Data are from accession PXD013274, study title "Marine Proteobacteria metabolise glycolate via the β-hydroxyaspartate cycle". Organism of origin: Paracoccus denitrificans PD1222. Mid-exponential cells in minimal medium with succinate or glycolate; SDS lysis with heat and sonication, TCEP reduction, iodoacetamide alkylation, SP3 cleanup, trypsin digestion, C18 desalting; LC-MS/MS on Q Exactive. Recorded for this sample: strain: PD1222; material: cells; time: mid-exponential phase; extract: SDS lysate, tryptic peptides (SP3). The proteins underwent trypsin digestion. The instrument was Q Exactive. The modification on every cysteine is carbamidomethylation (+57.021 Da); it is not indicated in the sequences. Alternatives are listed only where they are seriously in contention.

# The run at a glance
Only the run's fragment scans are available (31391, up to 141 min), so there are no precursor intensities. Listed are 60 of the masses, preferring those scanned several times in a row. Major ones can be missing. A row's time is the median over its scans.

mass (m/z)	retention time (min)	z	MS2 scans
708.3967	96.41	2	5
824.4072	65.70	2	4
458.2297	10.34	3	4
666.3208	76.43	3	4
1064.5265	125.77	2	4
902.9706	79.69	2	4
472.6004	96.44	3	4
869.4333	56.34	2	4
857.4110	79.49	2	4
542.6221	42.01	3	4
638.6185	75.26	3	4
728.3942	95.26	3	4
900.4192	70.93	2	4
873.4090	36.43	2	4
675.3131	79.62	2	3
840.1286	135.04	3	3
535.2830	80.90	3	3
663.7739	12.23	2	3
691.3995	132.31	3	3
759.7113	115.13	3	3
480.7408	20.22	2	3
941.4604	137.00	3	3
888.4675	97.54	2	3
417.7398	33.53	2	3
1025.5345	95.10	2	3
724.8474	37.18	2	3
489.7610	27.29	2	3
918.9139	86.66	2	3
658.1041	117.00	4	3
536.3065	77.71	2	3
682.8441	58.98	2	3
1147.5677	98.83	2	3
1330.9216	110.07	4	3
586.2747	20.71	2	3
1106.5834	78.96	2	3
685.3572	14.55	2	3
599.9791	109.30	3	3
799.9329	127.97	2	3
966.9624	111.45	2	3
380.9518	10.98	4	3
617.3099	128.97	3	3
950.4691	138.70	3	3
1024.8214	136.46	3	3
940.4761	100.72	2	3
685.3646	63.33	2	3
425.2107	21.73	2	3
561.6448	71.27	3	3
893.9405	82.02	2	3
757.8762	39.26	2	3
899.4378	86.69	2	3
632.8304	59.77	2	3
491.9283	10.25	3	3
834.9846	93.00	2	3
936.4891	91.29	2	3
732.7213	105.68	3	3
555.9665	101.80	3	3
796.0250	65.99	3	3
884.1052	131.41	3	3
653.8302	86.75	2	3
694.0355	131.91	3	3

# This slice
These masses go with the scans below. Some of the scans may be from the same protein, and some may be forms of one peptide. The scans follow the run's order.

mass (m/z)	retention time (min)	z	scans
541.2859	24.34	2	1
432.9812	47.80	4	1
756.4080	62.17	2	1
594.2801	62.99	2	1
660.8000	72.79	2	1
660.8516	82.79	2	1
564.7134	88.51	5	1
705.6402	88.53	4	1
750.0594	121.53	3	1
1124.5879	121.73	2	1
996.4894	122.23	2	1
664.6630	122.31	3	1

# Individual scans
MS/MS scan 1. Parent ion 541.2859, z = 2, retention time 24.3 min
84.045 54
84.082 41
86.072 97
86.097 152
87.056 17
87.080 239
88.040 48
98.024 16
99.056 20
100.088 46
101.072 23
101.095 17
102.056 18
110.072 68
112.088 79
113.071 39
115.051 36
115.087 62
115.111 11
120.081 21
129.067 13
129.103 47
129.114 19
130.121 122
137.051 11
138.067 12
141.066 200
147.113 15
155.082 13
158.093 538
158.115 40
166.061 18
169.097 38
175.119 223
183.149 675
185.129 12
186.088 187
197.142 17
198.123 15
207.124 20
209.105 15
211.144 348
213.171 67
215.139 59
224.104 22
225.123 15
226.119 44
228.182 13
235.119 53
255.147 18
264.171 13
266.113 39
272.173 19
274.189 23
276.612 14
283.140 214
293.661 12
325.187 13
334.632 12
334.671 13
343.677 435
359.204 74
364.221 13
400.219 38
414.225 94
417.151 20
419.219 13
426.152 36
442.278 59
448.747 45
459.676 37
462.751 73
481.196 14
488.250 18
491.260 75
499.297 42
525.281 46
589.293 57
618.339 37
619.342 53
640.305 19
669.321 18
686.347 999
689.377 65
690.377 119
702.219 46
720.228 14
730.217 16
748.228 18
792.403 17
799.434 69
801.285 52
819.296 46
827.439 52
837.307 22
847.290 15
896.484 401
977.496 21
Peaks accounted for: y1 (175.119) | y2 (272.173) | y3 (359.204) | y4 (488.250) | y5 (589.293) | y6 (686.347) | y6^2+ (343.677) | y7 (799.434) | y7^2+ (400.219) | y8 (896.484) | y8^2+ (448.747) | b2 (186.088) | b3 (283.140) | y6-NH3 (669.321) | y6-H2O^2+ (334.671) | b3-NH3 (266.113) | a1 (87.056) | a2 (158.093) | a3 (255.147) | internal AP (169.097) | internal PL-CO (183.149) | internal PL (211.144) | imm(E-H2O) (84.045) | imm(L/I) (86.097) | imm(E) (102.056) | imm(R-NH3) (112.088) | imm(R) (129.114)
Match: NAPLPTESPR [99%]

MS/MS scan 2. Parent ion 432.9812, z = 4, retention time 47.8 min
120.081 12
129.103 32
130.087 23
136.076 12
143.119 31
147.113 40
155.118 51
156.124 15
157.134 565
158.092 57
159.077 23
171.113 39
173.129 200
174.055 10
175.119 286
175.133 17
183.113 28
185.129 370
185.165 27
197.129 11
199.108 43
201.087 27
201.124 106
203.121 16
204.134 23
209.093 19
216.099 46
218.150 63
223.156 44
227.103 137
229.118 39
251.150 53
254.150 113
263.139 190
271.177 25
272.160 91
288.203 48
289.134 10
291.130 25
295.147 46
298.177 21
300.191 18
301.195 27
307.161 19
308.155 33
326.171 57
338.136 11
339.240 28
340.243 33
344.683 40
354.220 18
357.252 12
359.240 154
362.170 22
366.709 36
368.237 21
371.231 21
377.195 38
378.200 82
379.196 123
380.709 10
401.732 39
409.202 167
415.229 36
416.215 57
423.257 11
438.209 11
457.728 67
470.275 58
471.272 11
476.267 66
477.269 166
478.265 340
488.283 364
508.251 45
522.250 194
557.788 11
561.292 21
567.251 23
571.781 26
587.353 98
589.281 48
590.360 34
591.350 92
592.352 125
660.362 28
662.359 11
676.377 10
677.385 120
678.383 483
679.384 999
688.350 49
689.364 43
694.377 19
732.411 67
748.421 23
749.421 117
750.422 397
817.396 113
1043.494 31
Peaks accounted for: y1 (175.119) | y2 (288.203) | y3 (359.240) | y4 (488.283) | y5 (587.353) | b2 (251.150) | b5 (589.281) | b5^2+ (295.147) | b6 (688.350) | b6^2+ (344.683) | b7 (817.396) | b7^2+ (409.202) | b8^2+ (457.728) | b9 (1043.494) | b9^2+ (522.250) | b10^2+ (571.781) | y1-NH3 (158.092) | y2-NH3 (271.177) | y4-H2O (470.275) | a2 (223.156) | a5 (561.292) | a6 (660.362) | internal VEP (326.171) | internal SNHV (438.209)
Match: HLSNHVEPEVVEALR [99%]

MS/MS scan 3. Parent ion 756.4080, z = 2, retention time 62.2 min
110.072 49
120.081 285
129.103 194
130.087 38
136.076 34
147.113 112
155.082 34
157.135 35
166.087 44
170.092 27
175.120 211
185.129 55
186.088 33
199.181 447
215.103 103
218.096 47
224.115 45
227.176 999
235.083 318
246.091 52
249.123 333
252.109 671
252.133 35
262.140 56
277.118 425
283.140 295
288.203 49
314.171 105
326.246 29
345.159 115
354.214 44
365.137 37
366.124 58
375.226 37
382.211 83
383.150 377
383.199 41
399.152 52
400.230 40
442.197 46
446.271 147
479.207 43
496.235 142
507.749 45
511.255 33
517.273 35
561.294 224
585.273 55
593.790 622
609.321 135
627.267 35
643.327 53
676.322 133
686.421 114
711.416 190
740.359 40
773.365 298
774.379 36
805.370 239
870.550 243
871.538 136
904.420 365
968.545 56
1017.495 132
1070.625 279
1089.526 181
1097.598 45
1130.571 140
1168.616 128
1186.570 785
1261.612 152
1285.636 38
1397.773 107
Peaks accounted for: y1 (175.120) | y2 (288.203) | y4 (446.271) | y5 (561.294) | y6 (676.322) | y7 (805.370) | y8 (904.420) | y10 (1089.526) | y11 (1186.570) | y11^2+ (593.790) | y12 (1285.636) | y12^2+ (643.327) | b2 (227.176) | b3 (326.246) | y9-H2O^2+ (507.749) | y11-NH3^2+ (585.273) | a2 (199.181) | internal PG (155.082) | internal GQ (186.088) | internal PGQ (283.140) | internal VPGQ (382.211) | internal PGQVE (511.255)
Match: ILVPGQVEDDASIR [99%]
Likely co-fragmented peptide: NHMLIMPDADLDK, charge 2, m/z 756.86; its peaks: y1 (147.113) | b2 (252.109) | y2 (262.140) | y3 (375.226) | b3 (383.150) | b4 (496.235) | b5 (609.321) | b6 (740.359) | y7 (773.365) | y9 (1017.495) | y10 (1130.571) | y11 (1261.612)

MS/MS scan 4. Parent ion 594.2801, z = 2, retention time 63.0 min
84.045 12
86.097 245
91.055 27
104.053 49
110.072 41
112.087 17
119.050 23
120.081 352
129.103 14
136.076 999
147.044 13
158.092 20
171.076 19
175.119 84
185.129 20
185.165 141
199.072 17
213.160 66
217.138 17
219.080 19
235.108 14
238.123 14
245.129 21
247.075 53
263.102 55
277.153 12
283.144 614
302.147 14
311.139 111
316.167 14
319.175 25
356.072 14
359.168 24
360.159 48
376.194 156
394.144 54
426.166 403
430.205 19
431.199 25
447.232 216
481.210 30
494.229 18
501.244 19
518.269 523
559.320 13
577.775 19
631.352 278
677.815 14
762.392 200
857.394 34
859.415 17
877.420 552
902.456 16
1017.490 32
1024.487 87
Peaks accounted for: y1 (175.119) | y3 (319.175) | y4 (376.194) | y5 (447.232) | y6 (518.269) | y7 (631.352) | y8 (762.392) | y9 (877.420) | y10 (1024.487) | b2 (311.139) | b3 (426.166) | y1-NH3 (158.092) | y3-NH3 (302.147) | y4-NH3 (359.168) | y5-NH3 (430.205) | y6-NH3 (501.244) | y9-H2O (859.415) | a2 (283.144) | internal LA (185.129) | internal DM-CO (219.080) | internal FD-CO (235.108) | internal DM (247.075) | internal FD (263.102) | internal MLA (316.167) | internal DML (360.159) | internal FDM (394.144) | internal DMLA (431.199) | imm(L/I) (86.097) | imm(M) (104.053) | imm(R-NH3) (112.087) | imm(F) (120.081) | imm(Y) (136.076)
Match: YFDMLAAGGSR [99%]

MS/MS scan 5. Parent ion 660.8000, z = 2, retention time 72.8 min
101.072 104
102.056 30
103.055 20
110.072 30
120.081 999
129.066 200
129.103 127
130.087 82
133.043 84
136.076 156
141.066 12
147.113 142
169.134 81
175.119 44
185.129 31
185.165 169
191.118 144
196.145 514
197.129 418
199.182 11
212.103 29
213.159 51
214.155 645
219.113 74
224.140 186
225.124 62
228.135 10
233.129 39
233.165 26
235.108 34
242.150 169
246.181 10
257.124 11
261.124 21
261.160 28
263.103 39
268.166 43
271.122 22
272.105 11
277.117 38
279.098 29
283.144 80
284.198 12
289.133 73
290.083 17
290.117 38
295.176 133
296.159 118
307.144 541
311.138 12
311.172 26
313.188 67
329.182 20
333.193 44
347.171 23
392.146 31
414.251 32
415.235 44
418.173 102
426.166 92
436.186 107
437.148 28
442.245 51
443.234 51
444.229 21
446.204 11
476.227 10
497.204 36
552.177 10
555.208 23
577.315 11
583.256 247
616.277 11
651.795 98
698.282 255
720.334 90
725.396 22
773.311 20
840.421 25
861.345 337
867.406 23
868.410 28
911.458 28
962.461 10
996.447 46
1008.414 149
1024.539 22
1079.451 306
Peaks accounted for: y1 (147.113) | y2 (307.144) | y3 (436.186) | y4 (583.256) | y5 (698.282) | y6 (861.345) | y7 (1008.414) | y8 (1079.451) | b2 (242.150) | b3 (313.188) | y1-H2O (129.103) | y1-NH3 (130.087) | y2-H2O (289.133) | y2-NH3 (290.117) | y3-H2O (418.173) | b2-H2O (224.140) | b2-NH3 (225.124) | b3-H2O (295.176) | b3-NH3 (296.159) | b4-H2O (442.245) | b4-NH3 (443.234) | b6-H2O (720.334) | b7-H2O (867.406) | b8-H2O (996.447) | a1 (101.072) | a2 (214.155) | precursor-H2O^2+ (651.795) | internal IA (185.129) | internal AF-CO (191.118) | internal AF (219.113) | internal DF-CO (235.108) | internal DF (263.103) | internal FE (277.117) | internal YD (279.098) | internal FY-CO (283.144) | internal EC (290.083) | internal FY (311.138) | internal DFE (392.146) | internal FYD (426.166) | internal FEC (437.148) | internal AFYD (497.204) | internal DFEC (552.177) | internal YDFE (555.208) | imm(E) (102.056) | imm(F) (120.081) | imm(C(cam)) (133.043) | imm(Y) (136.076)
Match: QIAFYDFECK [99%]

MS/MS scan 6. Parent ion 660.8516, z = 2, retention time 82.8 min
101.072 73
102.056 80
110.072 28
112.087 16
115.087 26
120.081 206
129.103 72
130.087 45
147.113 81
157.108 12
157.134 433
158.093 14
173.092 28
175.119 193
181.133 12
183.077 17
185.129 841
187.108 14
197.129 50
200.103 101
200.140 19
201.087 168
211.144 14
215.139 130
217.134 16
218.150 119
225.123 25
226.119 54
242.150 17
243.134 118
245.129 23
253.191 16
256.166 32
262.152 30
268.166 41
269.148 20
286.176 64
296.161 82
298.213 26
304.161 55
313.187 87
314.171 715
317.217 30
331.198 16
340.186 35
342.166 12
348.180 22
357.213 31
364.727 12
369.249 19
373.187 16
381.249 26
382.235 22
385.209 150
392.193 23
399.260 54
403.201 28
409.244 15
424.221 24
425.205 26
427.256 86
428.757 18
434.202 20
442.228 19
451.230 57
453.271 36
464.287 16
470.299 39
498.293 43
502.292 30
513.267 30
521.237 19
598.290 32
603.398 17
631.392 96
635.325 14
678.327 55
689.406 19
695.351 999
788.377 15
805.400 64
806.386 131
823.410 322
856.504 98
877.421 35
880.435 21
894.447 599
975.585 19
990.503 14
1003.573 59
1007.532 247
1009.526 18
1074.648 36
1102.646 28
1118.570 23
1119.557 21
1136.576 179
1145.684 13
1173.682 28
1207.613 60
Peaks accounted for: y1 (175.119) | y2 (304.161) | y3 (451.230) | y5 (695.351) | y5^2+ (348.180) | y6 (823.410) | y7 (894.447) | y8 (1007.532) | y9 (1136.576) | y10 (1207.613) | b2 (185.129) | b3 (314.171) | b4 (427.256) | b5 (498.293) | y1-H2O (157.108) | y1-NH3 (158.093) | y3-NH3 (434.202) | y5-NH3 (678.327) | y6-H2O (805.400) | y6-NH3 (806.386) | y6-H2O^2+ (403.201) | y7-NH3 (877.421) | y8-NH3 (990.503) | y9-H2O (1118.570) | y9-NH3 (1119.557) | b3-H2O (296.161) | b4-H2O (409.244) | a2 (157.134) | a3 (286.176) | a4 (399.260) | a5 (470.299) | internal AE-CO (173.092) | internal AE-H2O (183.077) | internal AQ (200.103) | internal AE (201.087) | internal EL-CO (215.139) | internal PF-CO (217.134) | internal EL-H2O (225.123) | internal QP (226.119) | internal EL (243.134) | internal PF (245.129) | internal LAQ (313.187) | internal QPF (373.187) | internal AELA (385.209) | internal ELAQ (442.228) | internal PFFE (521.237) | imm(Q) (101.072) | imm(E) (102.056) | imm(R-NH3) (112.087) | imm(F) (120.081)
Match: LAELAQPFFER [99%]
Likely co-fragmented peptide: RLFTLPQFVAK, charge 2, m/z 660.39; its peaks: y1 (147.113) | y2 (218.150) | y3 (317.217) | y4 (464.287) | b5 (631.392) | b7 (856.504) | b8 (1003.573) | b9 (1102.646) | b10 (1173.682)

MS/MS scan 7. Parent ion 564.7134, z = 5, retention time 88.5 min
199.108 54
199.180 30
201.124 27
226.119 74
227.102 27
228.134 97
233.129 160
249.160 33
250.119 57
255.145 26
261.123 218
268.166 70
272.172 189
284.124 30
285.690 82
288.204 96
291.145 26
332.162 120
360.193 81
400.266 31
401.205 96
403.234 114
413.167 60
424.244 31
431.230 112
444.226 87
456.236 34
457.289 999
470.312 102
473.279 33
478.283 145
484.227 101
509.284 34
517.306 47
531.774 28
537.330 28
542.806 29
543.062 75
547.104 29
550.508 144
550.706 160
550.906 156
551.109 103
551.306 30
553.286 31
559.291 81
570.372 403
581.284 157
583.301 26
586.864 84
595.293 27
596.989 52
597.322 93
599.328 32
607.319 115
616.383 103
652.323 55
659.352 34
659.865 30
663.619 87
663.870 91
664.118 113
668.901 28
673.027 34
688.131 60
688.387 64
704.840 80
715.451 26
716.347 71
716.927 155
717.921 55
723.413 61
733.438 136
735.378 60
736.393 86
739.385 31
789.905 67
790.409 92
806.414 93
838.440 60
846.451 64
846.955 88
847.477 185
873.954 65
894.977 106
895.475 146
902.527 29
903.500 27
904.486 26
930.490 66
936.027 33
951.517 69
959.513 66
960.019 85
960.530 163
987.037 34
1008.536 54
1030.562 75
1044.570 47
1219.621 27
Peaks accounted for: y2 (272.172) | y3 (400.266) | y4 (457.289) | y5 (570.372) | y5^2+ (285.690) | y6 (733.438) | y7 (847.477) | y7^2+ (424.244) | y9^2+ (537.330) | y10^2+ (586.864) | y12^2+ (716.927) | y12^3+ (478.283) | y16^2+ (936.027) | y19^3+ (723.413) | y25^5+ (550.508) | b3 (226.119) | b5 (444.226) | b7 (652.323) | b17^2+ (873.954) | b18^2+ (930.490) | b19^2+ (987.037) | y2-NH3 (255.145) | internal PYV (360.193) | internal PYVL (473.279) | internal PGAFAH (581.284) | y25^5+ isotope (550.706) | y25^5+ 2nd isotope (550.906) | y25^5+ 3rd isotope (551.109)
Match: APGAFAHPTVTTVHPYVLLNYLGKPR [99%]

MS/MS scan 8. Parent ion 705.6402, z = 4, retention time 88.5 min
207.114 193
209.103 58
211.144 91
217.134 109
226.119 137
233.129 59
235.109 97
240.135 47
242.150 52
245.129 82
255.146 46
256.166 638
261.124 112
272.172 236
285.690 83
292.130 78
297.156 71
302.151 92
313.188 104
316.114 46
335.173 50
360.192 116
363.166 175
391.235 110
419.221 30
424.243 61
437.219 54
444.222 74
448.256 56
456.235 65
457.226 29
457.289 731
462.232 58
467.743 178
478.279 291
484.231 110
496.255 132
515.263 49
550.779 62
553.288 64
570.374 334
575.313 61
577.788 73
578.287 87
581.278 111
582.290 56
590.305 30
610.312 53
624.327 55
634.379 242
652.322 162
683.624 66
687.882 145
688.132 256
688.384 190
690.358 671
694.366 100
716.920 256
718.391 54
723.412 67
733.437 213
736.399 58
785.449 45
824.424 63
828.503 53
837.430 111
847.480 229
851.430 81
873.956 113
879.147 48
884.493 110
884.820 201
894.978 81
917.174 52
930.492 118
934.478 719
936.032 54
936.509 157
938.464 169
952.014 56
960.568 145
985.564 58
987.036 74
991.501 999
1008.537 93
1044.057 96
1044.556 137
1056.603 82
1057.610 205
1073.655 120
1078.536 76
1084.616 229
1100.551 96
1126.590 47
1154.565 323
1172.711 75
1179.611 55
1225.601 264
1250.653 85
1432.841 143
Same neutral mass as scan 7, in a different charge state and at about the same time. The peaks in common include scan 7's y5^2+, y6, y7, y7^2+, y12^2+, y12^3+, y16^2+ and y19^3+.
Peaks accounted for: y2 (272.172) | y4 (457.289) | y5 (570.374) | y5^2+ (285.690) | y6 (733.437) | y7 (847.480) | y7^2+ (424.243) | y8 (960.568) | y9 (1073.655) | y10 (1172.711) | y12 (1432.841) | y12^2+ (716.920) | y12^3+ (478.279) | y13^2+ (785.449) | y16^2+ (936.032) | y17^2+ (985.564) | y19^2+ (1084.616) | y19^3+ (723.412) | y24^3+ (884.493) | y25^4+ (687.882) | b3 (226.119) | b4 (297.156) | b5 (444.222) | b6 (515.263) | b7 (652.322) | b13 (1250.653) | b14^2+ (694.366) | b16^2+ (824.424) | b17^2+ (873.956) | b18^2+ (930.492) | b19^2+ (987.036) | b20^2+ (1044.057) | y2-NH3 (255.146) | a7 (624.327) | internal PYV (360.192) | y25^4+ isotope (688.132) | y25^4+ 2nd isotope (688.384) | y24^3+ isotope (884.820) | b20^2+ isotope (1044.556)
Match: APGAFAHPTVTTVHPYVLLNYLGKPR [99%]
Likely co-fragmented peptide: AIAYGPFPDGFVR, charge 2, m/z 705.36; its peaks: b3 (256.166) | y6 (690.358) | y7 (837.430) | y8 (934.478) | y9 (991.501) | y10 (1154.565) | y11 (1225.601)

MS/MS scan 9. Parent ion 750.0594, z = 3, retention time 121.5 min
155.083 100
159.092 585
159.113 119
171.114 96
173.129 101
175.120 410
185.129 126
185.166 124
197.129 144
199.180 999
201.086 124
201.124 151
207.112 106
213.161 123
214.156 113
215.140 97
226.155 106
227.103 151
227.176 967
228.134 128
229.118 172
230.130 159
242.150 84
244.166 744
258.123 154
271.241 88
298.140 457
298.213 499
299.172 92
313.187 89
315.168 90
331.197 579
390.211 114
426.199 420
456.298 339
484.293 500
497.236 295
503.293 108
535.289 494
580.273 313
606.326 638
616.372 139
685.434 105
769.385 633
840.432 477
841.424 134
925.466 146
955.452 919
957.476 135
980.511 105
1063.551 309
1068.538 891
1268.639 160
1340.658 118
Peaks accounted for: y2 (244.166) | y3 (331.197) | y5 (535.289) | y6 (606.326) | y7 (769.385) | y8 (840.432) | y9 (955.452) | y10 (1068.538) | b2 (227.176) | b3 (298.213) | b4 (484.293) | b9 (980.511) | y2-H2O (226.155) | y3-H2O (313.187) | b10-H2O (1063.551) | a2 (199.180) | a4 (456.298) | internal TV-CO (173.129) | internal IA (185.129) | internal VL-CO (185.166) | internal EA (201.086) | internal TV (201.124) | internal VL (213.161) | internal PE (227.103) | internal LD (229.118) | internal AW-CO (230.130) | internal AW (258.123) | internal PEA (298.140) | internal PEAQ (426.199) | internal PEAQA (497.236) | imm(W) (159.092)
Match: LIAWPEAQATVLDAYAGFSPK [99%]

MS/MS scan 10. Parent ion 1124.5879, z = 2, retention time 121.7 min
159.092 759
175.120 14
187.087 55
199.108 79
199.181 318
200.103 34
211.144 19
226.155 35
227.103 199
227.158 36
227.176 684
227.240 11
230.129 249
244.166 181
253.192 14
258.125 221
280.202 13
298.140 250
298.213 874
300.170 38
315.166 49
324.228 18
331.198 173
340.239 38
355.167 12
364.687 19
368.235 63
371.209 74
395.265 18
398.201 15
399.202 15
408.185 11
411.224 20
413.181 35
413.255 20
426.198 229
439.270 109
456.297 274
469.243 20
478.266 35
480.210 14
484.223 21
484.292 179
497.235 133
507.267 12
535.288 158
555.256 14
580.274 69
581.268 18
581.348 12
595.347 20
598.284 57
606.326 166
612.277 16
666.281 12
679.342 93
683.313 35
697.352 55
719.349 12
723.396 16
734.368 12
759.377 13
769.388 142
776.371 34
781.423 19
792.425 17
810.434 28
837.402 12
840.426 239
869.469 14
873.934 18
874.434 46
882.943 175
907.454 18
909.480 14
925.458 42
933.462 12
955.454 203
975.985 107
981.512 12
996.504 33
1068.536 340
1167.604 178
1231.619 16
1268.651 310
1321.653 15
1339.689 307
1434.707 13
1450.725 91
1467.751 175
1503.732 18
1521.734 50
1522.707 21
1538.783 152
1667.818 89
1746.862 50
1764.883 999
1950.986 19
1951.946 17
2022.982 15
The same neutral mass as scan 9, at another charge and at about the same time. Shared peaks include that scan's y2, y3, y5, y6, y7, y8, y9 and y10.
Peaks accounted for: y2 (244.166) | y3 (331.198) | y4 (478.266) | y5 (535.288) | y6 (606.326) | y7 (769.388) | y8 (840.426) | y9 (955.454) | y10 (1068.536) | y11 (1167.604) | y12 (1268.651) | y13 (1339.689) | y14 (1467.751) | y15 (1538.783) | y16 (1667.818) | y17 (1764.883) | y17^2+ (882.943) | y18^2+ (975.985) | b2 (227.176) | b3 (298.213) | b4 (484.292) | b5 (581.348) | b7 (781.423) | b8 (909.480) | y2-H2O (226.155) | y14-NH3 (1450.725) | y17-H2O (1746.862) | y17-H2O^2+ (873.934) | y17-NH3^2+ (874.434) | b3-H2O (280.202) | a2 (199.181) | a4 (456.297) | internal PE-CO (199.108) | internal AQ (200.103) | internal PE (227.103) | internal AW-CO (230.129) | internal AW (258.125) | internal PEA (298.140) | internal IAW (371.209) | internal WPE (413.181) | internal PEAQ (426.198) | internal AWPE (484.223) | internal PEAQA (497.235) | internal PEAQAT (598.284) | imm(W) (159.092)
Match: LIAWPEAQATVLDAYAGFSPK [99%]

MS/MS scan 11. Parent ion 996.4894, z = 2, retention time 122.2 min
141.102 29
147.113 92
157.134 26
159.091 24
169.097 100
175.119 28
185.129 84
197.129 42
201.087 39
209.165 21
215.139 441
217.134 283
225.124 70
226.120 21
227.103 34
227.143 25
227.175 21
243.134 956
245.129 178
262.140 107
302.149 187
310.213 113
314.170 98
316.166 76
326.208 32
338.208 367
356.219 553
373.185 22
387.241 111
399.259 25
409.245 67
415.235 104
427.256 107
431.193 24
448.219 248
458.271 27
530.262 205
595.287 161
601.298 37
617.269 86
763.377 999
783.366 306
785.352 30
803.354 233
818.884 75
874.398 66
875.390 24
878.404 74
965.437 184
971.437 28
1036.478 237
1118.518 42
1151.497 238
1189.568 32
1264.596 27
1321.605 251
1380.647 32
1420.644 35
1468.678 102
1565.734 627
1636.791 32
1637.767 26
Peaks accounted for: y1 (147.113) | y2 (262.140) | y3 (448.219) | y4 (595.287) | y6 (763.377) | y7 (878.404) | y8 (965.437) | y9 (1036.478) | y10 (1151.497) | y11 (1264.596) | y12 (1321.605) | y13 (1468.678) | y14 (1565.734) | y14^2+ (783.366) | y15^2+ (818.884) | b2 (243.134) | b3 (356.219) | b4 (427.256) | y3-NH3 (431.193) | b2-H2O (225.124) | b3-H2O (338.208) | b4-H2O (409.245) | a2 (215.139) | a4 (399.259) | internal AP-CO (141.102) | internal LA-CO (157.134) | internal AP (169.097) | internal LA (185.129) | internal PF-CO (217.134) | internal LL (227.175) | internal PF (245.129) | internal PFG (302.149) | internal APF (316.166) | internal APFG (373.185) | internal PFGL (415.235) | internal PFGLD (530.262) | internal PFGLDA (601.298) | internal PAFWD (617.269) | imm(W) (159.091)
Match: ELLAPFGLDASDPAFWDK [99%]

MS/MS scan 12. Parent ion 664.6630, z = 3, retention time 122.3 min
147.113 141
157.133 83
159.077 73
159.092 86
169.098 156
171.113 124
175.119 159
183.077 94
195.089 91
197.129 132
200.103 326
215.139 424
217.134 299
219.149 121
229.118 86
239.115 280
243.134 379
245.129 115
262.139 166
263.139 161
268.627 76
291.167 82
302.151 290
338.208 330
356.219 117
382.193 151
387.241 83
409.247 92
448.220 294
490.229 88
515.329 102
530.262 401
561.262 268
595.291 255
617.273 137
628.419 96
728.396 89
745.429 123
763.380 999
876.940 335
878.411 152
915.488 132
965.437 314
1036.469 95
Same neutral mass as scan 11, in a different charge state and at about the same time. The peaks in common include that scan's y1, y2, y3, y4, y6, y7, y8 and y9.
Peaks accounted for: y1 (147.113) | y2 (262.139) | y3 (448.220) | y4 (595.291) | y6 (763.380) | y6^2+ (382.193) | y7 (878.411) | y8 (965.437) | y9 (1036.469) | b2 (243.134) | b3 (356.219) | b7 (728.396) | b3-H2O (338.208) | b4-H2O (409.247) | a2 (215.139) | internal AS (159.077) | internal AP (169.098) | internal GL (171.113) | internal PF-CO (217.134) | internal LD (229.118) | internal PF (245.129) | internal PFG (302.151) | internal PFGLD (530.262) | internal PAFWD (617.273) | imm(W) (159.092)
Match: ELLAPFGLDASDPAFWDK [99%]

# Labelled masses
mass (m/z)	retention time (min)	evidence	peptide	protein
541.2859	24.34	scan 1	NAPLPTESPR	Oligoendopeptidase, pepF/M3 family (A1B335)
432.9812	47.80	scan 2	HLSNHVEPEVVEALR	Oligoendopeptidase, pepF/M3 family (A1B335)
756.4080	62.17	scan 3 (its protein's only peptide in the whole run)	ILVPGQVEDDASIR	Capsule polysaccharide biosynthesis (A1B2B6) (rests on one peptide)
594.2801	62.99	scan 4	YFDMLAAGGSR	Oligoendopeptidase, pepF/M3 family (A1B335)
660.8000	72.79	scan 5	QIAFYDFECK	Oligoendopeptidase, pepF/M3 family (A1B335)
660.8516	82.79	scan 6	LAELAQPFFER	Oligoendopeptidase, pepF/M3 family (A1B335)
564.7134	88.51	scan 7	APGAFAHPTVTTVHPYVLLNYLGKPR	Oligoendopeptidase, pepF/M3 family (A1B335)
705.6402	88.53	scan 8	APGAFAHPTVTTVHPYVLLNYLGKPR	Oligoendopeptidase, pepF/M3 family (A1B335)
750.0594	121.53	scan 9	LIAWPEAQATVLDAYAGFSPK	Oligoendopeptidase, pepF/M3 family (A1B335)
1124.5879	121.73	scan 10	LIAWPEAQATVLDAYAGFSPK	Oligoendopeptidase, pepF/M3 family (A1B335)
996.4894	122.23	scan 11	ELLAPFGLDASDPAFWDK	Oligoendopeptidase, pepF/M3 family (A1B335)
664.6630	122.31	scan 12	ELLAPFGLDASDPAFWDK	Oligoendopeptidase, pepF/M3 family (A1B335)

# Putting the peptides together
- Scans 1, 2, 4, 5, 6, 7, 8, 9, 10, 11 and 12: 8 peptides of Oligoendopeptidase, pepF/M3 family (Pden_1832, A1B335). These scans cover residues 280-294, 327-368, 380-405, 481-490, 572-582 and 586-603 of its 620 residues.